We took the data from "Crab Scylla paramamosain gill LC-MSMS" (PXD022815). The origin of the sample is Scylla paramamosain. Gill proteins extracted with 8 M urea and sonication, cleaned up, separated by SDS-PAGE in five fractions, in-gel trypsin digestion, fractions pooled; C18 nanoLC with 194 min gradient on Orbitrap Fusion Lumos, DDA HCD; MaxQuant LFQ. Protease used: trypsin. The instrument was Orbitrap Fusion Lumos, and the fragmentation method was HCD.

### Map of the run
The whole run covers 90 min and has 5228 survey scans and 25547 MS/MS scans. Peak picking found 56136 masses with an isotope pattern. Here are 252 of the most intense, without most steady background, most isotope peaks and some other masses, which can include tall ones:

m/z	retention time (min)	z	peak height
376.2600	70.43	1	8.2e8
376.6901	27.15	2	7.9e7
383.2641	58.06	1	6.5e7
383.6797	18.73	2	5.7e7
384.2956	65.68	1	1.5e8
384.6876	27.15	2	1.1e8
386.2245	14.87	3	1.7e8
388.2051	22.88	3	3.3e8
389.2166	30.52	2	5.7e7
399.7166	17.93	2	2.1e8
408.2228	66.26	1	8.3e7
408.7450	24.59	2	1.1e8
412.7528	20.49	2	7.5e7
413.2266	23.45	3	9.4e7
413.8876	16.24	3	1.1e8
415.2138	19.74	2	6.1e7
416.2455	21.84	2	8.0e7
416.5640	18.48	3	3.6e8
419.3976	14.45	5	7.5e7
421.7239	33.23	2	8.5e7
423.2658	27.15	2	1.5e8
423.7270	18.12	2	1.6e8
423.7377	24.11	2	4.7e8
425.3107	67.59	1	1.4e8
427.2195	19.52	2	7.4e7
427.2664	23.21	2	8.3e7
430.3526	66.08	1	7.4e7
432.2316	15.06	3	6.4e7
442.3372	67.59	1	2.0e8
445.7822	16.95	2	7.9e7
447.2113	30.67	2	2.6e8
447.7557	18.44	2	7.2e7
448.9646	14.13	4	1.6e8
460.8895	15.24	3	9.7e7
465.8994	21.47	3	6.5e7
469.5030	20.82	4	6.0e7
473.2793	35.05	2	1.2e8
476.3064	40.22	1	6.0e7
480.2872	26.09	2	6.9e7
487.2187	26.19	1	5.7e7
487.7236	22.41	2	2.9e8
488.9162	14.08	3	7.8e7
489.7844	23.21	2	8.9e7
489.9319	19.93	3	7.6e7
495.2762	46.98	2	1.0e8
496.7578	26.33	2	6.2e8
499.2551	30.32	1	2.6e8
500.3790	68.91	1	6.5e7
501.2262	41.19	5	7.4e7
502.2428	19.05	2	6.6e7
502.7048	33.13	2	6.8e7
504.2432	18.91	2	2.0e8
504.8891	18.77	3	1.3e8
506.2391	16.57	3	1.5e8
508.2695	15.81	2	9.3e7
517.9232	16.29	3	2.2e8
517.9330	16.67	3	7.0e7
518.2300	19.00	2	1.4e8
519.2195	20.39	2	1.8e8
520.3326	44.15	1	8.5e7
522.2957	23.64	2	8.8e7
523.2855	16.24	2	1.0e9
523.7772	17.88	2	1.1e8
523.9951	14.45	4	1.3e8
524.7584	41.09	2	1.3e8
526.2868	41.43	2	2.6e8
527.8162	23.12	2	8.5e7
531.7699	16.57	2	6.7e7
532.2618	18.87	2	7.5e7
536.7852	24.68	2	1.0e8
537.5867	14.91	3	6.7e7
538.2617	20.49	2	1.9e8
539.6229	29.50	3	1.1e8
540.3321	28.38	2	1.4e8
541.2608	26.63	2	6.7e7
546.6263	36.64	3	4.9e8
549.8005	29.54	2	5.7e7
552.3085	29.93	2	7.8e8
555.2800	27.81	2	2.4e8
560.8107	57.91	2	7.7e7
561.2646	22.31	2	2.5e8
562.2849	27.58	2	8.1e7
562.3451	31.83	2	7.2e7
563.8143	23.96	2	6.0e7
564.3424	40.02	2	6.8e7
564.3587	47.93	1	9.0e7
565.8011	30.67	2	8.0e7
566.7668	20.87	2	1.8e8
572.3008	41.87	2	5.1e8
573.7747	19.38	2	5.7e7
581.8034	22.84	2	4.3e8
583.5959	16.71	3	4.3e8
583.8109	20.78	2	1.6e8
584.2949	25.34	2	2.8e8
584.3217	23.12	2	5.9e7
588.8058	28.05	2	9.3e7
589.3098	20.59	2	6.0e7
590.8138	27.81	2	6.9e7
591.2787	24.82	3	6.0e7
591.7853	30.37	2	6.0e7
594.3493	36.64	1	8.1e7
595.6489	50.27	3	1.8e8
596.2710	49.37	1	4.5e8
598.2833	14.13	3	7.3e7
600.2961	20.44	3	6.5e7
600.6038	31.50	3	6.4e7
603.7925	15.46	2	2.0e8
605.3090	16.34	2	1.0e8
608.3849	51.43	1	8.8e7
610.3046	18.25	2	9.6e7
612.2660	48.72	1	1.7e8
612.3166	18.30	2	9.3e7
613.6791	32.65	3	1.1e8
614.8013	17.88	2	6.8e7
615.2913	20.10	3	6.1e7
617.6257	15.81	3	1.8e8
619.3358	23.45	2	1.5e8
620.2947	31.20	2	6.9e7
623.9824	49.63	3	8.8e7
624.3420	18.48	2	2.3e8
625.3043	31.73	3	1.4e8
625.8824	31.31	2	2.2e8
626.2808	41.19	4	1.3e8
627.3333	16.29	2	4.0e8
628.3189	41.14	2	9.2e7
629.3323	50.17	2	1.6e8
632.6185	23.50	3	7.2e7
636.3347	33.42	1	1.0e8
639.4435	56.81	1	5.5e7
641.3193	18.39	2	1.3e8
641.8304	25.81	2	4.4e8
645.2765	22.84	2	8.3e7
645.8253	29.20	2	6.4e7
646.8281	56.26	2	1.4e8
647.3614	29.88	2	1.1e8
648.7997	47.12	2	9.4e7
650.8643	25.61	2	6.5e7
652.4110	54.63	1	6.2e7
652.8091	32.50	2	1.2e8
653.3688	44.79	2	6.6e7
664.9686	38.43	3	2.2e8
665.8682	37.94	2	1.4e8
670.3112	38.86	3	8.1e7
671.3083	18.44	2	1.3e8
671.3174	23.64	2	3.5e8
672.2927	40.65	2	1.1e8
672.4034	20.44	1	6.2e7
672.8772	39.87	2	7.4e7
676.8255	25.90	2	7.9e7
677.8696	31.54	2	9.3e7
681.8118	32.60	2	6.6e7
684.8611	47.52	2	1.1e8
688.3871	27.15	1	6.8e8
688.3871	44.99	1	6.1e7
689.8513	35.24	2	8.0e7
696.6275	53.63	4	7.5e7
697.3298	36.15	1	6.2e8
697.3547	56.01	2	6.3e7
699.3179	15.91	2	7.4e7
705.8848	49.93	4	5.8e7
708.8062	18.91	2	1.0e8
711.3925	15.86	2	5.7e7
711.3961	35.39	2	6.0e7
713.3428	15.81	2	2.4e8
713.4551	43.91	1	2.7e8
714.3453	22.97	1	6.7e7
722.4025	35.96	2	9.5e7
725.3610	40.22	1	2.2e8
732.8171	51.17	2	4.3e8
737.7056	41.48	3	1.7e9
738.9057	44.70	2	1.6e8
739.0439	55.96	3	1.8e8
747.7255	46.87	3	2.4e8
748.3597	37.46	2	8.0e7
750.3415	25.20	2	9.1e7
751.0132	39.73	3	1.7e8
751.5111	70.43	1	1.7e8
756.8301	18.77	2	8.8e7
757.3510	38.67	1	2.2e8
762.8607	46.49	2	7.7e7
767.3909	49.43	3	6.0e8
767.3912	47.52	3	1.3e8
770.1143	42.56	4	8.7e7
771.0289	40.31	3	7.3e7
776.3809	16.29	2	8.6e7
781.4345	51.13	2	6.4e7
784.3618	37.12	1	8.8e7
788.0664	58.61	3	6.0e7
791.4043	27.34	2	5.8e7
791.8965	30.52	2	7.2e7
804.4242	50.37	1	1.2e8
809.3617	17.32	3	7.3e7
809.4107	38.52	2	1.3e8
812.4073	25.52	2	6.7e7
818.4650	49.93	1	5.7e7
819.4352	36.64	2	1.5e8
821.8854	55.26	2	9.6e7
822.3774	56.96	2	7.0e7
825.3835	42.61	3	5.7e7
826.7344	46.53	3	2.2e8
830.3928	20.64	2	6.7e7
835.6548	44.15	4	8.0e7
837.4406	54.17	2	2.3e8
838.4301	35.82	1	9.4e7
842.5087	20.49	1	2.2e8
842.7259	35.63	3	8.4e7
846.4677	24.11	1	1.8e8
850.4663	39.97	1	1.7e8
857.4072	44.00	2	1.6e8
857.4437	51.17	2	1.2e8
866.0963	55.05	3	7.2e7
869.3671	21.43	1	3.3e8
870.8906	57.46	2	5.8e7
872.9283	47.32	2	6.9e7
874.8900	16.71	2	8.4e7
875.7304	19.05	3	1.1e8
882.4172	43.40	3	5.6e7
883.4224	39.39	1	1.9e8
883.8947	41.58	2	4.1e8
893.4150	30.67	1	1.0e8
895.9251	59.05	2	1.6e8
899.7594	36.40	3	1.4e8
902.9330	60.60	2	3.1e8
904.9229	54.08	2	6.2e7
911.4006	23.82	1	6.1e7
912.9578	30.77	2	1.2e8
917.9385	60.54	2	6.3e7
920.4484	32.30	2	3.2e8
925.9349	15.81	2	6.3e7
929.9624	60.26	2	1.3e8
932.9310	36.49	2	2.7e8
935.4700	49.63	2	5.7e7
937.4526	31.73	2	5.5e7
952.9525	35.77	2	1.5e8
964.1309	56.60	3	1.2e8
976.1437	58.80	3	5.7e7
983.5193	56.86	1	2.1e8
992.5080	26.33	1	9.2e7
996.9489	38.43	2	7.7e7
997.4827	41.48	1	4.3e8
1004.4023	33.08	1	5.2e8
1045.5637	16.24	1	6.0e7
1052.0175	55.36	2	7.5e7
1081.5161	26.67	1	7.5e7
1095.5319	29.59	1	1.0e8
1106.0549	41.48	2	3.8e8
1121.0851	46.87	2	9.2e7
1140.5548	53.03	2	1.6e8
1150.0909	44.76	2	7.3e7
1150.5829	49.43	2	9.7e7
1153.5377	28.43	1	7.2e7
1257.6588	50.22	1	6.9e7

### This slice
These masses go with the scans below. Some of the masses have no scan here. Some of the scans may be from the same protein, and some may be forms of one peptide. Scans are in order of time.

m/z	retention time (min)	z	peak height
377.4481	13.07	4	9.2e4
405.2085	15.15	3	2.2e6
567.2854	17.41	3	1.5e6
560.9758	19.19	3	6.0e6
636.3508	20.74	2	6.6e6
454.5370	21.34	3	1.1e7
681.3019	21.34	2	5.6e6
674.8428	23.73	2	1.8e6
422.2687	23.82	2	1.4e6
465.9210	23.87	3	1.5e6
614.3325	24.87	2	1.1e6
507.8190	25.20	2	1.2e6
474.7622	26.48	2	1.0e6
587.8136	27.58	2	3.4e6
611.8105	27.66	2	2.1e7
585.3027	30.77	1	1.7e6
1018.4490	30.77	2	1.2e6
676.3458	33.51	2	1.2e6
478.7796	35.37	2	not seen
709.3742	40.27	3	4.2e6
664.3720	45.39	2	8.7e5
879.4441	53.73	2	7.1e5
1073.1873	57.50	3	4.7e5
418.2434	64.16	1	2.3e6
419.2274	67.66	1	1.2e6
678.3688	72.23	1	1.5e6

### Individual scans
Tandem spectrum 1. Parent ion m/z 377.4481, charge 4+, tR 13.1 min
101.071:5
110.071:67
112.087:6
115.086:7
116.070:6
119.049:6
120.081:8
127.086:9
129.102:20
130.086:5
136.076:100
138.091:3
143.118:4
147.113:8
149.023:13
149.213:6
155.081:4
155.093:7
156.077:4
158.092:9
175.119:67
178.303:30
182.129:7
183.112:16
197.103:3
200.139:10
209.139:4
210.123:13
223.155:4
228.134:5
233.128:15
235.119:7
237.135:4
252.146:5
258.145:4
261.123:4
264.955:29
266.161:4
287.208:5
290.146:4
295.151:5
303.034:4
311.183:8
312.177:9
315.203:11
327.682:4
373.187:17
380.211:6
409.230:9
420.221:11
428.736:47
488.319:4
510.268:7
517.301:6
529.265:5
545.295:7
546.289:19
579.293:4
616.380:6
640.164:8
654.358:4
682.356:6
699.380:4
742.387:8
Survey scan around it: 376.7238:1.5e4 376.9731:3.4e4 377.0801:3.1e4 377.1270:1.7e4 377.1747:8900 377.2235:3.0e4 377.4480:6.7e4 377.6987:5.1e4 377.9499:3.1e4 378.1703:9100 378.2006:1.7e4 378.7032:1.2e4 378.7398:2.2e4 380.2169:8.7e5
Proposed peptide: QVYPYPGRPHHR
Posterior probability: 0.99
Annotation:
y1 +R 175.119
y2 +H 312.177
y4 +PH 546.289
y6++ +GR 380.211
y7++ +P 428.736
y8++ +Y 510.268
b2 +QV 228.134
y1-NH3 158.092
y2-NH3 295.151
y4-NH3 529.265
y6-NH3 742.387
y7-NH3++ 420.221
b2-H2O 210.123
a1 101.071
a2 200.139
internal PG-CO 127.086
internal PG 155.081
internal YP-CO 233.128
internal PH 235.119
internal YP 261.123
internal PGR 311.183
internal PGRPH 545.295
internal PGRPHH 682.356
Imm-H 110.071
Imm-R-NH3 112.087
Imm-Y 136.076

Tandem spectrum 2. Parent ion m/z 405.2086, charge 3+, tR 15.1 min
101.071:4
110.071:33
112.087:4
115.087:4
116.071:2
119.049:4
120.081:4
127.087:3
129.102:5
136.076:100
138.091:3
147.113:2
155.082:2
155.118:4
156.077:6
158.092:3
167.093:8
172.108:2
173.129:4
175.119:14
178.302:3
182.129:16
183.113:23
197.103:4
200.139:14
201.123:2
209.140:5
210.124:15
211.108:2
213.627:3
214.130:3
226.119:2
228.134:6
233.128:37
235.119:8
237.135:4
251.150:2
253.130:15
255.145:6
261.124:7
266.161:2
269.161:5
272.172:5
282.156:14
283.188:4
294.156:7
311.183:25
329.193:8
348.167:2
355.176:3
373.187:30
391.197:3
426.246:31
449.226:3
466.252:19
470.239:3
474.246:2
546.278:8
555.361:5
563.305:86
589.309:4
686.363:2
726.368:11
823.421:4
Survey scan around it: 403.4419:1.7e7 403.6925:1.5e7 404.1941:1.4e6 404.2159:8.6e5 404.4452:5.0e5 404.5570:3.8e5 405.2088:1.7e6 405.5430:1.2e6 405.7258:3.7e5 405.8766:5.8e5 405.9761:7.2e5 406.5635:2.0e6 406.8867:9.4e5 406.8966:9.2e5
Relative to scan 1, this peptide measures about 293.16 Da lighter. The peaks in common include scan 1's b2. Moved by the same mass, divided by the ion's charge: scan 1's y4 to 253.130 (y2 here), y7++ to 282.156 (y5++ here).
Proposed peptide: QVYPYPGRPH
Posterior probability: 0.99
Annotation:
y1 +H 156.077
y2 +P 253.130
y4 +GR 466.252
y5 +P 563.305
y5++ 282.156
y6 +Y 726.368
y7 +P 823.421
b2 +QV 228.134
b3 +Y 391.197
y2-H2O 235.119
y4-NH3 449.226
y5-NH3 546.278
y6-NH3++ 355.176
b2-H2O 210.124
b2-NH3 211.108
b3-H2O 373.187
b4-H2O 470.239
a1 101.071
a2 200.139
internal PG-CO 127.087
internal PG 155.082
internal GR 214.130
internal YP-CO 233.128
internal YP 261.124
internal PGR 311.183
internal YPGR 474.246
Imm-H 110.071
Imm-R-NH3 112.087
Imm-Y 136.076

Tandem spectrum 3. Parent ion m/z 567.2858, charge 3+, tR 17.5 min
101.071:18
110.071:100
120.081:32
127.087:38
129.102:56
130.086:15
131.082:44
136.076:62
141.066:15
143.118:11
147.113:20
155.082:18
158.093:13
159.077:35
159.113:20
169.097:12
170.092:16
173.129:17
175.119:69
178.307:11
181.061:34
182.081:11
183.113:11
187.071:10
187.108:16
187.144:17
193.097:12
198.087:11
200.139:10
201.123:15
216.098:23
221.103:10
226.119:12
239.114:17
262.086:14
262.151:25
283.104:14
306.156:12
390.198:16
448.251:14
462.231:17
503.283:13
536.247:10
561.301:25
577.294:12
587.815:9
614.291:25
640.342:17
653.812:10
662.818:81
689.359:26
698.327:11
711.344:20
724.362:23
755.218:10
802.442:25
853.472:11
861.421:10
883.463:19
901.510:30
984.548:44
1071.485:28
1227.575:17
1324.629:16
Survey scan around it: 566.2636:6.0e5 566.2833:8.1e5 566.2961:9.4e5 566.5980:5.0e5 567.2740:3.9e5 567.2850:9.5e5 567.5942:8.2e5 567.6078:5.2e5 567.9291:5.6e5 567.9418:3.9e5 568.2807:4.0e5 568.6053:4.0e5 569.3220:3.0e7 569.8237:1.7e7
Proposed peptide: VSGSPSHM(+15.99)VIQVAESR
Posterior probability: 0.99
Annotation:
y1 +R 175.119
y2 +S 262.151
y4 +AE 462.231
y5 +V 561.301
y6 +Q 689.359
y7 +I 802.442
y8 +V 901.510
b2 +VS 187.108
y1-NH3 158.093
y9-CH4SO 984.548
b2-H2O 169.097
b3-H2O 226.119
b14-NH3++ 711.344
a2 159.113
Imm-Q 101.071
Imm-H 110.071

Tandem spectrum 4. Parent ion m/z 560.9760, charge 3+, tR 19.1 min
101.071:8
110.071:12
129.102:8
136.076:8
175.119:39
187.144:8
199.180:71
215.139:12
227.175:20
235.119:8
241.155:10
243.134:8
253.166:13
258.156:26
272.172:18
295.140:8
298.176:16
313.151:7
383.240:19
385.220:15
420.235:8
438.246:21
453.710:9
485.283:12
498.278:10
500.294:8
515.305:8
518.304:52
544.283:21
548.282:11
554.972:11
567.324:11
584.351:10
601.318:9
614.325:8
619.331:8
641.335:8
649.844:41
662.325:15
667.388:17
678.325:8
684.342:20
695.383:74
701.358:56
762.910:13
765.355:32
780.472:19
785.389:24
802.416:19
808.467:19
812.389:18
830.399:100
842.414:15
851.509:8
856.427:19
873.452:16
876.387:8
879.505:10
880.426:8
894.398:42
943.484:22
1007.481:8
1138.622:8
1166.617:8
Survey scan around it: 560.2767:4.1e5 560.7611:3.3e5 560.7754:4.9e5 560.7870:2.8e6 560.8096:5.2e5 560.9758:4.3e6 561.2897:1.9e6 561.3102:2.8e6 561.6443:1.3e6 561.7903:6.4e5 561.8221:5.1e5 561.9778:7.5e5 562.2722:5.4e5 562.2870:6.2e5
Proposed peptide: (+42.01)-ALRPSQIATGESRPR
Posterior probability: 0.99
Annotation:
y1 +R 175.119
y2 +P 272.172
y4 +SR 515.305
y4++ 258.156
y7 +TGE 802.416
y8 +A 873.452
y11++ +SQI 601.318
y12++ +P 649.844
b3 +(+42.01)-ALR 383.240
b5 +PS 567.324
b6 +Q 695.383
b7 +I 808.467
b8 +A 879.505
b11 +TGE 1166.617
y4-NH3 498.278
y6-NH3 684.342
y7-NH3 785.389
y8-NH3 856.427
y12-NH3++ 641.335
a6 667.388
a7 780.472
a8 851.509
a11 1138.622
precursor-H2O+++ 554.972
internal PSQ-H2O 295.140
internal PSQ 313.151
Imm-Q 101.071

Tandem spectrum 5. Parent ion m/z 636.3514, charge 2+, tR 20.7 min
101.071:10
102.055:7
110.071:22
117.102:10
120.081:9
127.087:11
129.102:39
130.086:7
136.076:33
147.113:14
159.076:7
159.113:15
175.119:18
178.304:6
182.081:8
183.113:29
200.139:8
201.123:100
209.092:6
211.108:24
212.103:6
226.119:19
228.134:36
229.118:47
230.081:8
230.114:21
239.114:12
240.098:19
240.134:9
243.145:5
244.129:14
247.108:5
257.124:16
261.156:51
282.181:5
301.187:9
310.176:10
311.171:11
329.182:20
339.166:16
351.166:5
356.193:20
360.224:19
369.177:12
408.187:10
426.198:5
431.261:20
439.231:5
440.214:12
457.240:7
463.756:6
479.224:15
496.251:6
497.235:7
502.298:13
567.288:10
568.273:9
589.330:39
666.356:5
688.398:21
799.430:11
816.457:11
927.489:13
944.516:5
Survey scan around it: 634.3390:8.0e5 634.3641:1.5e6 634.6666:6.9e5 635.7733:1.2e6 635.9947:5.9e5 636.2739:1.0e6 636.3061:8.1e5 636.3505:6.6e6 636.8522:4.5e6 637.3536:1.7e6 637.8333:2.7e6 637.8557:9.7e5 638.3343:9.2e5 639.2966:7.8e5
Proposed peptide: EVVQQVSAAVNK
Posterior probability: 0.99
Annotation:
y1 +K 147.113
y2 +N 261.156
y3 +V 360.224
y4 +A 431.261
y5 +A 502.298
y6 +S 589.330
y7 +V 688.398
y8 +Q 816.457
y9 +Q 944.516
b2 +EV 229.118
y1-H2O 129.102
y1-NH3 130.086
y2-H2O 243.145
y2-NH3 244.129
y8-NH3 799.430
y9-NH3 927.489
y9-H2O++ 463.756
b2-H2O 211.108
b3-H2O 310.176
a1 102.055
a2 201.123
internal SA 159.076
internal VQ-CO 200.139
internal SAA-H2O 212.103
internal VQ 228.134
internal SAA 230.114
internal QQ 257.124
internal VSAA 329.182
internal VQQ 356.193
Imm-Q 101.071

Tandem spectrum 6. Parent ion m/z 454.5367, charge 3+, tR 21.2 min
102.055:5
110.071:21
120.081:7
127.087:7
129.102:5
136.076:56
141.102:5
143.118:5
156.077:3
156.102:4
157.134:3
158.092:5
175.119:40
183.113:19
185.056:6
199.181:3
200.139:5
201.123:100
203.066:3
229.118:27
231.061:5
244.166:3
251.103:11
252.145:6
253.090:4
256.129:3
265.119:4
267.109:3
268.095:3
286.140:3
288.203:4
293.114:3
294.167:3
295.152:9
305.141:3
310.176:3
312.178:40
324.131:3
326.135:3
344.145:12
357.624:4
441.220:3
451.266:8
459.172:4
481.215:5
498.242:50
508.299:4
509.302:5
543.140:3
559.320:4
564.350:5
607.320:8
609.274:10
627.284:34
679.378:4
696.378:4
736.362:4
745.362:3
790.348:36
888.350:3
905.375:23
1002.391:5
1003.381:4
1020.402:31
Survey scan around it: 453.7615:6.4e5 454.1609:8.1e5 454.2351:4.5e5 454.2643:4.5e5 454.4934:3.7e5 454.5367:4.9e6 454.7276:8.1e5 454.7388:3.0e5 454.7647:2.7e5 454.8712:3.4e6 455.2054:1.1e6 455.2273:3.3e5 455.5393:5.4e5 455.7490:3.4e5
Proposed peptide: IDLDDYEGEHR
Posterior probability: 0.99
Annotation:
y1 +R 175.119
y2 +H 312.178
y3 +E 441.220
y4 +G 498.242
y5 +E 627.284
y6 +Y 790.348
y7 +D 905.375
y8 +D 1020.402
b2 +ID 229.118
y1-NH3 158.092
y2-H2O 294.167
y2-NH3 295.152
y4-NH3 481.215
y5-H2O 609.274
y5-H2O++ 305.141
y7-NH3 888.350
y8-H2O 1002.391
y8-NH3 1003.381
a2 201.123
internal DD-CO 203.066
internal DD 231.061
internal YE-CO 265.119
internal EH 267.109
internal YE 293.114
internal GEH 324.131
internal DLD 344.145
internal DLDD 459.172
Imm-E 102.055
Imm-H 110.071
Imm-Y 136.076

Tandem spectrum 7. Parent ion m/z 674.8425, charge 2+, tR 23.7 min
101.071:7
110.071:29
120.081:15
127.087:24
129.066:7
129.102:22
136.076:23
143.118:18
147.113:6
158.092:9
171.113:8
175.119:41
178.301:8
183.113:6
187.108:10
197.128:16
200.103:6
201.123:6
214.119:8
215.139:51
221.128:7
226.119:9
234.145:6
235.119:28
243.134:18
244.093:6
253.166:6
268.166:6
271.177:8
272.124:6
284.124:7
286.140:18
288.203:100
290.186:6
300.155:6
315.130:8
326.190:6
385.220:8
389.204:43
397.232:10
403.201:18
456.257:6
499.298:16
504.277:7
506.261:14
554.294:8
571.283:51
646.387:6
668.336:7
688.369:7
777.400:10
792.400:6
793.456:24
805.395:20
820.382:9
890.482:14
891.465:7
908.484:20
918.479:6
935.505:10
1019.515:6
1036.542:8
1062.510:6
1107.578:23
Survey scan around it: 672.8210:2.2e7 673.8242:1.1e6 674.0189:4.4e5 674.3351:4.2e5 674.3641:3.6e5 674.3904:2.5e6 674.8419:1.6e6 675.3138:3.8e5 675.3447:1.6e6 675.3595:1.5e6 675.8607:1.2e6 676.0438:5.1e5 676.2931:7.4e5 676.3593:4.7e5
Proposed peptide: IGDVNVAEAM(+15.99)VSK
Posterior probability: 0.90
Annotation:
y1 +K 147.113
y2 +S 234.145
b2 +IG 171.113
b3 +D 286.140
y1-H2O 129.102
a2 143.118

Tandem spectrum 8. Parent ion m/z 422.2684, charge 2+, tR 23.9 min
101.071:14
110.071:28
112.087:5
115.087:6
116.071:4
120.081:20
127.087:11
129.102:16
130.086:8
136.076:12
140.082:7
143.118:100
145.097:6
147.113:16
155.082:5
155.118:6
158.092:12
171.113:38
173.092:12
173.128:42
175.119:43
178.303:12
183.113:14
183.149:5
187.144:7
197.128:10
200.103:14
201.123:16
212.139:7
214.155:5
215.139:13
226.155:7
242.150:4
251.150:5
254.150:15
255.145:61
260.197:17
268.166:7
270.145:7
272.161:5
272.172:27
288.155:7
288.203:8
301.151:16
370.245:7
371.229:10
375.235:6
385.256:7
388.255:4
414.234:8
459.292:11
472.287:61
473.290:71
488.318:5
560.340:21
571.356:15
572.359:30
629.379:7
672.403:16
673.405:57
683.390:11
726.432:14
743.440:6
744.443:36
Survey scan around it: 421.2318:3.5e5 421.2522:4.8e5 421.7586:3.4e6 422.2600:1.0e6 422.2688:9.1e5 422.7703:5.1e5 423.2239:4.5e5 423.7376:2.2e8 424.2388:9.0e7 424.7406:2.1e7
Proposed peptide: GLLTAQIK
Posterior probability: 0.95
Annotation:
y1 +K 147.113
y2 +I 260.197
y3 +Q 388.255
y4 +A 459.292
y5 +T 560.340
b2 +GL 171.113
y1-H2O 129.102
y1-NH3 130.086
y3-H2O 370.245
y3-NH3 371.229
y5-NH3++ 272.161
a2 143.118
internal TAQ 301.151
internal LTAQ 414.234
Imm-Q 101.071
Likely co-fragmented peptide: VATVSLPR, 2+, precursor 421.76. Ions: y1 175.119, y2 272.172, y3 385.256, y4 472.287, y5 571.356, y6 672.403, y7 743.440

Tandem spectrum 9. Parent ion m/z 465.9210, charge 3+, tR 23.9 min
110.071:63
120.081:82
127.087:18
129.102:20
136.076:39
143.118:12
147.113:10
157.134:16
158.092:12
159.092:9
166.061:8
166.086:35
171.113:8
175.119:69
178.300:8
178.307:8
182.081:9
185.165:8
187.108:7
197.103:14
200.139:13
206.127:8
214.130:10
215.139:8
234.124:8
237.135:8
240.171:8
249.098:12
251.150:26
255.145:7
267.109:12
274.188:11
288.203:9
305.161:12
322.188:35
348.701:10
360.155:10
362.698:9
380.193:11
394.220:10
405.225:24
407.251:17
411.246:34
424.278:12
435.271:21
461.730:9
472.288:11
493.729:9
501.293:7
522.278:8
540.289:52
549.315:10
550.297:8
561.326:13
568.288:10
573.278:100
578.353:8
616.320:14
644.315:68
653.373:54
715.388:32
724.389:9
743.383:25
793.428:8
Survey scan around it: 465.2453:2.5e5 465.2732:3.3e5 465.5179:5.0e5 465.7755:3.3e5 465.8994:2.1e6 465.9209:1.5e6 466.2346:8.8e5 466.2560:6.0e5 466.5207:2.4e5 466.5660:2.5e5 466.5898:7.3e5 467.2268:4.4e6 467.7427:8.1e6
Proposed peptide: GRPFDAVIEHVR
Posterior probability: 0.99
Annotation:
y1 +R 175.119
y2 +V 274.188
y3 +H 411.246
y3++ 206.127
y4 +E 540.289
y5 +I 653.373
b2 +GR 214.130
b5 +PFD 573.278
b6 +A 644.315
b7 +V 743.383
y1-NH3 158.092
y3-NH3 394.220
y4-H2O 522.278
b2-NH3 197.103
a6 616.320
a7 715.388
internal AV-CO 143.118
internal AV 171.113
internal HV 237.135
internal EH-H2O 249.098
internal EH 267.109
internal PFD 360.155
internal IEH 380.193
Imm-H 110.071
Imm-F 120.081

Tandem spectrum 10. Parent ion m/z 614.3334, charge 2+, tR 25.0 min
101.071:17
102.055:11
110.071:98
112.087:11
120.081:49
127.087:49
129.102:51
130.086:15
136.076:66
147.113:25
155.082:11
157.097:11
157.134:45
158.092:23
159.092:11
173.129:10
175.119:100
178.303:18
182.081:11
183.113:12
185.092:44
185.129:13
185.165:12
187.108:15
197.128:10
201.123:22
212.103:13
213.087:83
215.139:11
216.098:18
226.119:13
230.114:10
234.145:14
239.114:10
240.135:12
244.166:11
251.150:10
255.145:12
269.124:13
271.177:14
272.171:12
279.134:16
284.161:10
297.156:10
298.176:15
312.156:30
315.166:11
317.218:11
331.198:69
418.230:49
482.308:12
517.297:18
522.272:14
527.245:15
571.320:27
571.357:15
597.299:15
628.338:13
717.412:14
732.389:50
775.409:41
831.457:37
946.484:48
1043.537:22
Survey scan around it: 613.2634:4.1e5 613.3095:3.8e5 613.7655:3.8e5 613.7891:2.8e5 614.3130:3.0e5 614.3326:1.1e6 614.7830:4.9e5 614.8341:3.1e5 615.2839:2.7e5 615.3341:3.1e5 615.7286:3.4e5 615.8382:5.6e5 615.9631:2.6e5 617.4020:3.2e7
Proposed peptide: ALPDVSQVSPSK
Posterior probability: 0.99
Annotation:
y1 +K 147.113
y2 +S 234.145
y3 +P 331.198
y4 +S 418.230
y5 +V 517.297
y7 +SQ 732.389
y8 +V 831.457
y9 +D 946.484
y10 +P 1043.537
y10++ 522.272
b2 +AL 185.129
y1-H2O 129.102
y1-NH3 130.086
a2 157.134
internal VSP 284.161
internal VSQ-H2O 297.156
internal PDV 312.156
internal VSQ 315.166
internal PDVSQ 527.245
Imm-Q 101.071

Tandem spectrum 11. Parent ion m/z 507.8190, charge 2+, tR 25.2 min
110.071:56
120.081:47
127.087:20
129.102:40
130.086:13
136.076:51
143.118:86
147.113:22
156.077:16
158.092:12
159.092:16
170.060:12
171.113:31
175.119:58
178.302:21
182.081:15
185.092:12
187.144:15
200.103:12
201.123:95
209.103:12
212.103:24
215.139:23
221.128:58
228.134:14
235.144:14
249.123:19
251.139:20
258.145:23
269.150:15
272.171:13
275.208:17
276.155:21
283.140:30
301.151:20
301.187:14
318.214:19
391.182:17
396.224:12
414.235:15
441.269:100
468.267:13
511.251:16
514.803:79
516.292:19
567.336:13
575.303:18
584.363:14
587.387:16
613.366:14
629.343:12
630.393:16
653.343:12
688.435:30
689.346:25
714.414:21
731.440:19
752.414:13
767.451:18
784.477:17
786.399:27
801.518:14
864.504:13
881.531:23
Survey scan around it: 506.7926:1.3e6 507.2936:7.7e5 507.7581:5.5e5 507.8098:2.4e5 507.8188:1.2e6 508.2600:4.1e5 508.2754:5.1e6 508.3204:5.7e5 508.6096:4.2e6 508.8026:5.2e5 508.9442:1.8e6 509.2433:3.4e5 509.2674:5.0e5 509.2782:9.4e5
Compared with scan 8, this peptide measures about 171.10 Da heavier. Shared peaks include that scan's b2 and y1. Moved by the same mass: scan 8's y4 to 630.393 (y5 here), y5 to 731.440 (y6 here).
Proposed peptide: GLLTAQIK(+43.01)K
Posterior probability: 0.75
Annotation:
y1 +K 147.113
y2 +K(+43.01) 318.214
y5 +AQI 630.393
y6 +T 731.440
b2 +GL 171.113
y1-H2O 129.102
y1-NH3 130.086
y2-NH3 301.187
y5-NH3 613.366
y6-NH3 714.414
a2 143.118

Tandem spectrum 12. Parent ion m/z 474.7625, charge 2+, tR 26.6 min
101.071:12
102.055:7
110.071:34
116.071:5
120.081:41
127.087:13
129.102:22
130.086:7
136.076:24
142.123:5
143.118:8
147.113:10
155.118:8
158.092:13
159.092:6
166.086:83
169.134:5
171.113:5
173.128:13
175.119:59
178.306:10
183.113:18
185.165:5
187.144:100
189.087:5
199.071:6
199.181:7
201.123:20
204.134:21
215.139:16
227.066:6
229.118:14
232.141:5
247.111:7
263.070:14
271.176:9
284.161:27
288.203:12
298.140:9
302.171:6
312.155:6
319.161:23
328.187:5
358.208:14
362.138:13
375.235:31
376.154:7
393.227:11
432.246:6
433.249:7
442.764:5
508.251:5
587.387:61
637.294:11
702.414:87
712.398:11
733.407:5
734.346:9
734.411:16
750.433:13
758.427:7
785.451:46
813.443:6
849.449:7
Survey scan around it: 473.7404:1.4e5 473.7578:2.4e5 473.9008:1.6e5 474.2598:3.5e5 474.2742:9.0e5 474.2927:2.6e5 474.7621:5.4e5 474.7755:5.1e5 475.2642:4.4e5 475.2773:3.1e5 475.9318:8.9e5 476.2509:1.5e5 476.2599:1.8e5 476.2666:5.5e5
Proposed peptide: VM(+15.99)DLVSLR
Posterior probability: 0.99
Annotation:
y1 +R 175.119
y2 +L 288.203
y3 +S 375.235
y5 +LV 587.387
y6 +D 702.414
y7 +M(+15.99) 849.449
b2 +VM(+15.99) 247.111
b3 +D 362.138
y1-NH3 158.092
y2-NH3 271.176
y3-NH3 358.208
y7-CH4SO 785.451
b2-CH4SO 183.113
b3-CH4SO 298.140
precursor-CH4SO++ 442.764
internal DLV 328.187
internal M(+15.99)DL 376.154

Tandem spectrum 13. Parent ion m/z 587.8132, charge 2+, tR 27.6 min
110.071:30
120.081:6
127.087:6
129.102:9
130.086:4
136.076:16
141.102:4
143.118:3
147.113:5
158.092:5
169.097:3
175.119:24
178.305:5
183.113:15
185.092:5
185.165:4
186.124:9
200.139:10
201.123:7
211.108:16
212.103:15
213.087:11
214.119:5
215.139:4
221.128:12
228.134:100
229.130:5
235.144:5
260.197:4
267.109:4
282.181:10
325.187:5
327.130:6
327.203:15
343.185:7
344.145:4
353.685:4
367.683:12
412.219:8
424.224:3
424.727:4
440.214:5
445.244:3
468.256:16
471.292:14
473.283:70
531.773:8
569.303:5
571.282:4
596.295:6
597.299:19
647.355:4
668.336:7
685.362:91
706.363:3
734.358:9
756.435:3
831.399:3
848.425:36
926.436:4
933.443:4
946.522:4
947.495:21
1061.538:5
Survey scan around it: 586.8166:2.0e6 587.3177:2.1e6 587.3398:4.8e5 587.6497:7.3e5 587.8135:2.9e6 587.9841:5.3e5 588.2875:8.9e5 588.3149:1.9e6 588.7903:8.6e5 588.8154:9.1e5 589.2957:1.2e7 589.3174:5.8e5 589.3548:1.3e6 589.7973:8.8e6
Proposed peptide: LNVYPDGGIAR
Posterior probability: 0.98
Annotation:
y1 +R 175.119
y5 473.283
y7 +PD 685.362
y7++ 343.185
y8 +Y 848.425
y9 +V 947.495
y10 +N 1061.538
b2 +LN 228.134
b3 +V 327.203
y1-NH3 158.092
y2-NH3 229.130
y6-NH3 571.282
y7-NH3 668.336
y8-NH3 831.399
b2-NH3 211.108
b5-H2O 569.303
a2 200.139
internal PD-CO 185.092
internal NV-CO 186.124
internal PD 213.087
internal NV 214.119
internal PDGG 327.130
internal PDGGI 440.214
Imm-Y 136.076
Likely co-fragmented peptide: RVPDEHIVDEVPNIK, 3+, precursor 587.32. Ions: y1 147.113, y2 260.197, b4 468.256, y4 471.292, b5 597.299, b6 734.358

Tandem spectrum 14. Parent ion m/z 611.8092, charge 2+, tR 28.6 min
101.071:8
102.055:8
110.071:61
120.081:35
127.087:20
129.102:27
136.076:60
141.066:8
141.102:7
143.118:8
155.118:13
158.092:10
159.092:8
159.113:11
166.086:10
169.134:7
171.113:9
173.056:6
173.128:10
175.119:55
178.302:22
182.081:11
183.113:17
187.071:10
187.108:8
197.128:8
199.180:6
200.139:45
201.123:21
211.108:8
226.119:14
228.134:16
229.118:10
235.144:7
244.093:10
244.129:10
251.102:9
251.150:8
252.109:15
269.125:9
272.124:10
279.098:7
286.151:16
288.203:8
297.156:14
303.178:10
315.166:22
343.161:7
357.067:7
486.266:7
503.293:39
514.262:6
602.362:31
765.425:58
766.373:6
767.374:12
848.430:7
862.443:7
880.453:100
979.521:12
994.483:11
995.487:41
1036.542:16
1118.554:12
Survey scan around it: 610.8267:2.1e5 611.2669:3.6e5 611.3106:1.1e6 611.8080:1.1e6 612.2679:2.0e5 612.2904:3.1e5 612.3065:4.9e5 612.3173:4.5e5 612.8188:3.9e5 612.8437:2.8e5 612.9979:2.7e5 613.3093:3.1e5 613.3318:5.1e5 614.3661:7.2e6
Proposed peptide: AN(+0.98)GVDYVSLQR
Posterior probability: 0.98
Annotation:
y1 +R 175.119
y2 +Q 303.178
y4 +SL 503.293
y5 +V 602.362
y6 +Y 765.425
y7 +D 880.453
y8 +V 979.521
y9 +G 1036.542
b2 +AN(+0.98) 187.071
b3 +G 244.093
b4 +V 343.161
y1-NH3 158.092
y2-NH3 286.151
y4-NH3 486.266
y7-H2O 862.443
a4 315.166
internal VS-CO 159.113
internal N(+0.98)G 173.056
internal SL-CO 173.128
internal SL-H2O 183.113
internal VS 187.108
internal SL 201.123
internal DY-CO 251.102
internal N(+0.98)GV 272.124
internal DY 279.098
Imm-Q 101.071
Imm-Y 136.076

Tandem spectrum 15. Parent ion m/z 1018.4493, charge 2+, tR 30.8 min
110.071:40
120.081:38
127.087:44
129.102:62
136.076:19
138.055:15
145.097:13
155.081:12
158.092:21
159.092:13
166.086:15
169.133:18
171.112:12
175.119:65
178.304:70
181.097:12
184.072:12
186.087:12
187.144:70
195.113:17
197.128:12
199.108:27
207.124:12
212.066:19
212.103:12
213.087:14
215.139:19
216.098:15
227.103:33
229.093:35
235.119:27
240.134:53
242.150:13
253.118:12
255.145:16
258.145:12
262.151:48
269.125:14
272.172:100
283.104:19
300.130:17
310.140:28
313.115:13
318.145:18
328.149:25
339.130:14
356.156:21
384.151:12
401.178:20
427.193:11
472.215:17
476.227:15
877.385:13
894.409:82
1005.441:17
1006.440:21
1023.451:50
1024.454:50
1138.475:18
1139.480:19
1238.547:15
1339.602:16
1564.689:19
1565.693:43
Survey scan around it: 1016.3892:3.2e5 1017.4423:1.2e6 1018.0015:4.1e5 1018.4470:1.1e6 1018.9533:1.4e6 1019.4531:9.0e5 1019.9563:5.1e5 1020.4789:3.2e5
Proposed peptide: ATNNAPETVDEPYGWESR
Posterior probability: 0.90
Annotation:
y1 +R 175.119
y2 +S 262.151
y7 894.409
y8 +E 1023.451
y9 +D 1138.475
y13 1564.689
b4 401.178
b5 +A 472.215
y1-NH3 158.092
y7-NH3 877.385
y8-H2O 1005.441
b2-H2O 155.081
b3-H2O 269.125
b4-NH3 384.151
a2 145.097
internal NNA 300.130
internal PET-H2O 310.140
internal PYG 318.145
internal PET 328.149
Imm-Y 136.076
Imm-W 159.092
y8-H2O isotope 1006.440
y8 isotope 1024.454
y9 isotope 1139.480

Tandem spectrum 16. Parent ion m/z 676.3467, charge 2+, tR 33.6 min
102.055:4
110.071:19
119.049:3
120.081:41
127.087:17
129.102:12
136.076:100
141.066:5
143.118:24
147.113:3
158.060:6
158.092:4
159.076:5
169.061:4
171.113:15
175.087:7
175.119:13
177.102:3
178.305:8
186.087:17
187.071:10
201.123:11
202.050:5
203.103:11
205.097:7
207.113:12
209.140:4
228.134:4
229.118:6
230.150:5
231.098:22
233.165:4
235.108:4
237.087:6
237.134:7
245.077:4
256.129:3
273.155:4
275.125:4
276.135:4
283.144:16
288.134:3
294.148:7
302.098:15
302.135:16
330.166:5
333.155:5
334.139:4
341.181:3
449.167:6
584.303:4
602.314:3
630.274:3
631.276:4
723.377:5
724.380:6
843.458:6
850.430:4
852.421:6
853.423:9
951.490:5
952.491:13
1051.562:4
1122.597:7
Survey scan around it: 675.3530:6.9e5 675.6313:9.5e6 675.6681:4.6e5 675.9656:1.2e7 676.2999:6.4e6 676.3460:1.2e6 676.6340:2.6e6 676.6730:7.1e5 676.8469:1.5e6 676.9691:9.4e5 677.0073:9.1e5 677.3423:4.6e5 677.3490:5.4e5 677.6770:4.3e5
Proposed peptide: TEAVVEFVASGSR
Posterior probability: 0.85
Annotation:
y1 +R 175.119
y7 723.377
y8 +E 852.421
y9 +V 951.490
b2 +TE 231.098
b3 +A 302.135
y1-NH3 158.092
a2 203.103
Imm-E 102.055
Imm-F 120.081

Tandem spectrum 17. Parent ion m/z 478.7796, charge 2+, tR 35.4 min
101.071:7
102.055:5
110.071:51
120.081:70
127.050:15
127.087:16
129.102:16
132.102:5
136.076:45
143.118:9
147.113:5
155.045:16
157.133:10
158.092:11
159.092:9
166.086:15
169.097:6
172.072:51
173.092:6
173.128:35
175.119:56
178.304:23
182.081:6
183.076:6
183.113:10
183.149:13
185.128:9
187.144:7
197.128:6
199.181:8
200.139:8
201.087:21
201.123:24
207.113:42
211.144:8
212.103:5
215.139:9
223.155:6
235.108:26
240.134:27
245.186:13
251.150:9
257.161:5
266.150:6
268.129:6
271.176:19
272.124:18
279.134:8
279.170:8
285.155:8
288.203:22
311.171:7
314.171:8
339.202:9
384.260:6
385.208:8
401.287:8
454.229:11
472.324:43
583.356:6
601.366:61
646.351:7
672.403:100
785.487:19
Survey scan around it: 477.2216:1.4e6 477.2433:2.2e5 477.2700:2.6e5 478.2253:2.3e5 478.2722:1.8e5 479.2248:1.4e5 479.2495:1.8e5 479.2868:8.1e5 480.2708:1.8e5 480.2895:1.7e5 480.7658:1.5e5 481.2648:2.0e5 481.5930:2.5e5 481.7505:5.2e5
Proposed peptide: GNIAEALLR
Posterior probability: 0.99
Annotation:
y1 +R 175.119
y2 +L 288.203
y3 +L 401.287
y4 +A 472.324
y5 +E 601.366
y6 +A 672.403
y7 +I 785.487
b2 +GN 172.072
b3 +I 285.155
y1-NH3 158.092
y2-NH3 271.176
y3-NH3 384.260
y5-H2O 583.356
b2-NH3 155.045
b3-NH3 268.129
a3 257.161
internal AEA 272.124
internal IAE 314.171
internal IAEA 385.208
Imm-E 102.055

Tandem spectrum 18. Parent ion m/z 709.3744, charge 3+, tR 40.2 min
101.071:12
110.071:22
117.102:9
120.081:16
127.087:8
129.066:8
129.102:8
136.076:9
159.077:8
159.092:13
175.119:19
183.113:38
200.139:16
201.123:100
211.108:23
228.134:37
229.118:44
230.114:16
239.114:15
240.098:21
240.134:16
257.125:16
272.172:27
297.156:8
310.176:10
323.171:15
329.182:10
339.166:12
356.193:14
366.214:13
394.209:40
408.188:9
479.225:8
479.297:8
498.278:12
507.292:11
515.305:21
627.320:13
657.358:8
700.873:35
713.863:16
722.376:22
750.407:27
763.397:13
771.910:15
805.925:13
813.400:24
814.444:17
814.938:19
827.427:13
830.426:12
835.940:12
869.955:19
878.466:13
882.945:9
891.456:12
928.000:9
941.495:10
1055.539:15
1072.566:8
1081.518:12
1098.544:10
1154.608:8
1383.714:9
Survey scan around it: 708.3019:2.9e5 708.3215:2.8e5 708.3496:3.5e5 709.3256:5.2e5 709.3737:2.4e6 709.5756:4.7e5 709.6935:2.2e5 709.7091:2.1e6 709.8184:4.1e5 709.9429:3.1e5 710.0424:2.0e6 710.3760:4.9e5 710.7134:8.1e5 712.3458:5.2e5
Proposed peptide: unassigned

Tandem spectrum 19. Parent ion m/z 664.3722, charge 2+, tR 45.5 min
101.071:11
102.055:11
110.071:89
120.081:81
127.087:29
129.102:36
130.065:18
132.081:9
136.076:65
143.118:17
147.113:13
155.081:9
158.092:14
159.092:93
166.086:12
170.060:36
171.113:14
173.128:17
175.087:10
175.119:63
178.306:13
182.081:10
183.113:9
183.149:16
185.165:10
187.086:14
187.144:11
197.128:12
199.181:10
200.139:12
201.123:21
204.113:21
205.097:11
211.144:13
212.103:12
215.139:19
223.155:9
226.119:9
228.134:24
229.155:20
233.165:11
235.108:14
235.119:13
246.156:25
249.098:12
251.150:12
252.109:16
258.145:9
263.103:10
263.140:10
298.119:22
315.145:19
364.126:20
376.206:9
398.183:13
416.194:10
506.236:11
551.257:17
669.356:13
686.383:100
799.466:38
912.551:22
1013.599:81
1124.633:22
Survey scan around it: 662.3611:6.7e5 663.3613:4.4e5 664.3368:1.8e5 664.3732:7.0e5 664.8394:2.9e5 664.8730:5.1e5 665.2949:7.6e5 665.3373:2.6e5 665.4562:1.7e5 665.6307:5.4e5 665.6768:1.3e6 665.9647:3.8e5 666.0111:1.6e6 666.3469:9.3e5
Proposed peptide: WQTIIPITEAR
Posterior probability: 0.99
Annotation:
y1 +R 175.119
y2 +A 246.156
y6 686.383
y7 +I 799.466
y8 +I 912.551
y9 +T 1013.599
b2 +WQ 315.145
b3 +T 416.194
y1-NH3 158.092
y6-NH3 669.356
y10-NH3 1124.633
b2-NH3 298.119
b3-H2O 398.183
Imm-Q 101.071
Imm-E 102.055
Imm-W 159.092

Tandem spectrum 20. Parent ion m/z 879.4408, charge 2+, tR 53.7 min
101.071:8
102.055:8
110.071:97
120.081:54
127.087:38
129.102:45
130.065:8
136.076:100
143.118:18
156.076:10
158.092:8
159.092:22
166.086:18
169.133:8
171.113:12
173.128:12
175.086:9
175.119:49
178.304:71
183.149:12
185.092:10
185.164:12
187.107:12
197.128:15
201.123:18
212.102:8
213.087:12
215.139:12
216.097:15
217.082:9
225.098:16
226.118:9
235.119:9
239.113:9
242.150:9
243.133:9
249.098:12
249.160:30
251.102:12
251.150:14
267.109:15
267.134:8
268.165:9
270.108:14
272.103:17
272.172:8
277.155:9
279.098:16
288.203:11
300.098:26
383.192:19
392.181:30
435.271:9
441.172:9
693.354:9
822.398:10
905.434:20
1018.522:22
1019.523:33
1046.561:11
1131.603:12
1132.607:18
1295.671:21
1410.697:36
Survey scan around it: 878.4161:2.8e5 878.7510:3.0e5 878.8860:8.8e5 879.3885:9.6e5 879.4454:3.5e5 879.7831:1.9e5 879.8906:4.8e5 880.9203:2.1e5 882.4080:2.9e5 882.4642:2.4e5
Proposed peptide: (+43.01)-IKDYLLM(+15.99)EEEFIR
Posterior probability: 0.25
Next best: IK(+43.01)DYLLM(+15.99)EEEFIR (prob. 0.15)
Too few site-determining ions to place the modification firmly.
Annotation for the leading candidate:
y1 +R 175.119
y2 +I 288.203
y3 +F 435.271
y5 +EE 693.354
y6 +E 822.398
y1-NH3 158.092
y7-CH4SO 905.434
y8-CH4SO 1018.522
y9-CH4SO 1131.603
b2-NH3 268.165
b3-NH3 383.192
a1 129.102
internal DYL 392.181
Imm-E 102.055
Imm-F 120.081
Imm-Y 136.076

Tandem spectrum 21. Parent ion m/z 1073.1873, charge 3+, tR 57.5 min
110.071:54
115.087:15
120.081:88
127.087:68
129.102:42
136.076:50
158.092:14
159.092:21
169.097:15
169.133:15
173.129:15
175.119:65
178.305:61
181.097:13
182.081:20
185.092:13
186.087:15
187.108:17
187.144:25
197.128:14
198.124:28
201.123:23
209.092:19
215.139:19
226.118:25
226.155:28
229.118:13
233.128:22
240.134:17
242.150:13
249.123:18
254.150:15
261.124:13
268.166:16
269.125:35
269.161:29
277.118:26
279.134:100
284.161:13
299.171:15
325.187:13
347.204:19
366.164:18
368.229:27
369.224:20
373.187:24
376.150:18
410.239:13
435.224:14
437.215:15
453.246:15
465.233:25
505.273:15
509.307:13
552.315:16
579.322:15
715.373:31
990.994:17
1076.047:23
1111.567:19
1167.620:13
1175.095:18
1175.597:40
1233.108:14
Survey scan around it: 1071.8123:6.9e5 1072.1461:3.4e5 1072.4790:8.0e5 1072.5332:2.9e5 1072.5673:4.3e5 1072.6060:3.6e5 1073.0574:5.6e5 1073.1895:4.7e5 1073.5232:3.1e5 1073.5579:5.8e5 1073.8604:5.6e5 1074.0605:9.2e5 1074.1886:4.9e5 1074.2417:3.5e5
Proposed peptide: no reliable match

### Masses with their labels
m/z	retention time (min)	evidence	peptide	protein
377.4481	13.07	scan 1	QVYPYPGRPHHR	Fibrinogen C-terminal domain-containing protein (A0AAW0U822)
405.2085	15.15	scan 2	QVYPYPGRPH	Fibrinogen C-terminal domain-containing protein (A0AAW0U822)
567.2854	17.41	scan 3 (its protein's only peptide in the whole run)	VSGSPSHM(+15.99)VIQVAESR	ER membrane protein complex subunit 1 (A0AAW0TUV5) (rests on one peptide)
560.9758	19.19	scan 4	(+42.01)-ALRPSQIATGESRPR	Allantoate amidinohydrolase (A0AAW0U817)
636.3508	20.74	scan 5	EVVQQVSAAVNK	Fibrinogen C-terminal domain-containing protein (A0AAW0U822)
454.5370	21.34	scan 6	IDLDDYEGEHR	Fibrinogen C-terminal domain-containing protein (A0AAW0U822)
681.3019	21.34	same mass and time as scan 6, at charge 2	IDLDDYEGEHR	Fibrinogen C-terminal domain-containing protein (A0AAW0U822)
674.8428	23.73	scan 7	IGDVNVAEAM(+15.99)VSK	Staphylococcal nuclease domain-containing protein 1 (A0AAW0TAN0)
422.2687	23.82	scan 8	GLLTAQIK	Mitochondrial cytochrome c oxidase subunit VIc/VIIs domain-containing protein (A0AAW0TAD9)
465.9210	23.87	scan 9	GRPFDAVIEHVR	Staphylococcal nuclease domain-containing protein 1 (A0AAW0TAN0)
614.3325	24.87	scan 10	ALPDVSQVSPSK	Allantoate amidinohydrolase (A0AAW0U817)
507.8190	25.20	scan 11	GLLTAQIK(+43.01)K (uncertain)	Mitochondrial cytochrome c oxidase subunit VIc/VIIs domain-containing protein (A0AAW0TAD9), if the peptide is right
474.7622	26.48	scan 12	VM(+15.99)DLVSLR	Allantoate amidinohydrolase (A0AAW0U817)
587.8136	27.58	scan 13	LNVYPDGGIAR	Allantoate amidinohydrolase (A0AAW0U817)
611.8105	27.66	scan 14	AN(+0.98)GVDYVSLQR	Staphylococcal nuclease domain-containing protein 1 (A0AAW0TAN0)
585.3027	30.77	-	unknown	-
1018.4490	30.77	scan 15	ATNNAPETVDEPYGWESR	Staphylococcal nuclease domain-containing protein 1 (A0AAW0TAN0)
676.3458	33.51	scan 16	TEAVVEFVASGSR	Staphylococcal nuclease domain-containing protein 1 (A0AAW0TAN0)
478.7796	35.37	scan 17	GNIAEALLR	Staphylococcal nuclease domain-containing protein 1 (A0AAW0TAN0)
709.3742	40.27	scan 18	unknown	-
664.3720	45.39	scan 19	WQTIIPITEAR	Allantoate amidinohydrolase (A0AAW0U817)
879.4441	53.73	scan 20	(+43.01)-IKDYLLM(+15.99)EEEFIR (only a guess)	AAA+ ATPase domain-containing protein (A0AAW0T2M1), if the peptide is right
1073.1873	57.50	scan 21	unknown	-
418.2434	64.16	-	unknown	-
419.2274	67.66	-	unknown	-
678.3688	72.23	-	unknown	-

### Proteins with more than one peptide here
- Scans 1, 2, 5 and 6: 4 peptides of Fibrinogen C-terminal domain-containing protein (O3P69_005763, A0AAW0U822). These scans cover residues 77-88, 111-122 and 189-199 of its 400 residues.
- Scans 4, 10, 12, 13 and 19: 5 peptides of Allantoate amidinohydrolase (O3P69_005673, A0AAW0U817). These scans cover residues 2-16, 152-162, 187-197 and 204-223 of its 401 residues.
- Scans 7, 9, 14, 15, 16 and 17: 6 peptides of Staphylococcal nuclease domain-containing protein 1 (O3P69_016033, A0AAW0TAN0). These scans cover residues 53-70, 176-187, 269-277, 427-439, 509-521 and 815-825 of its 891 residues.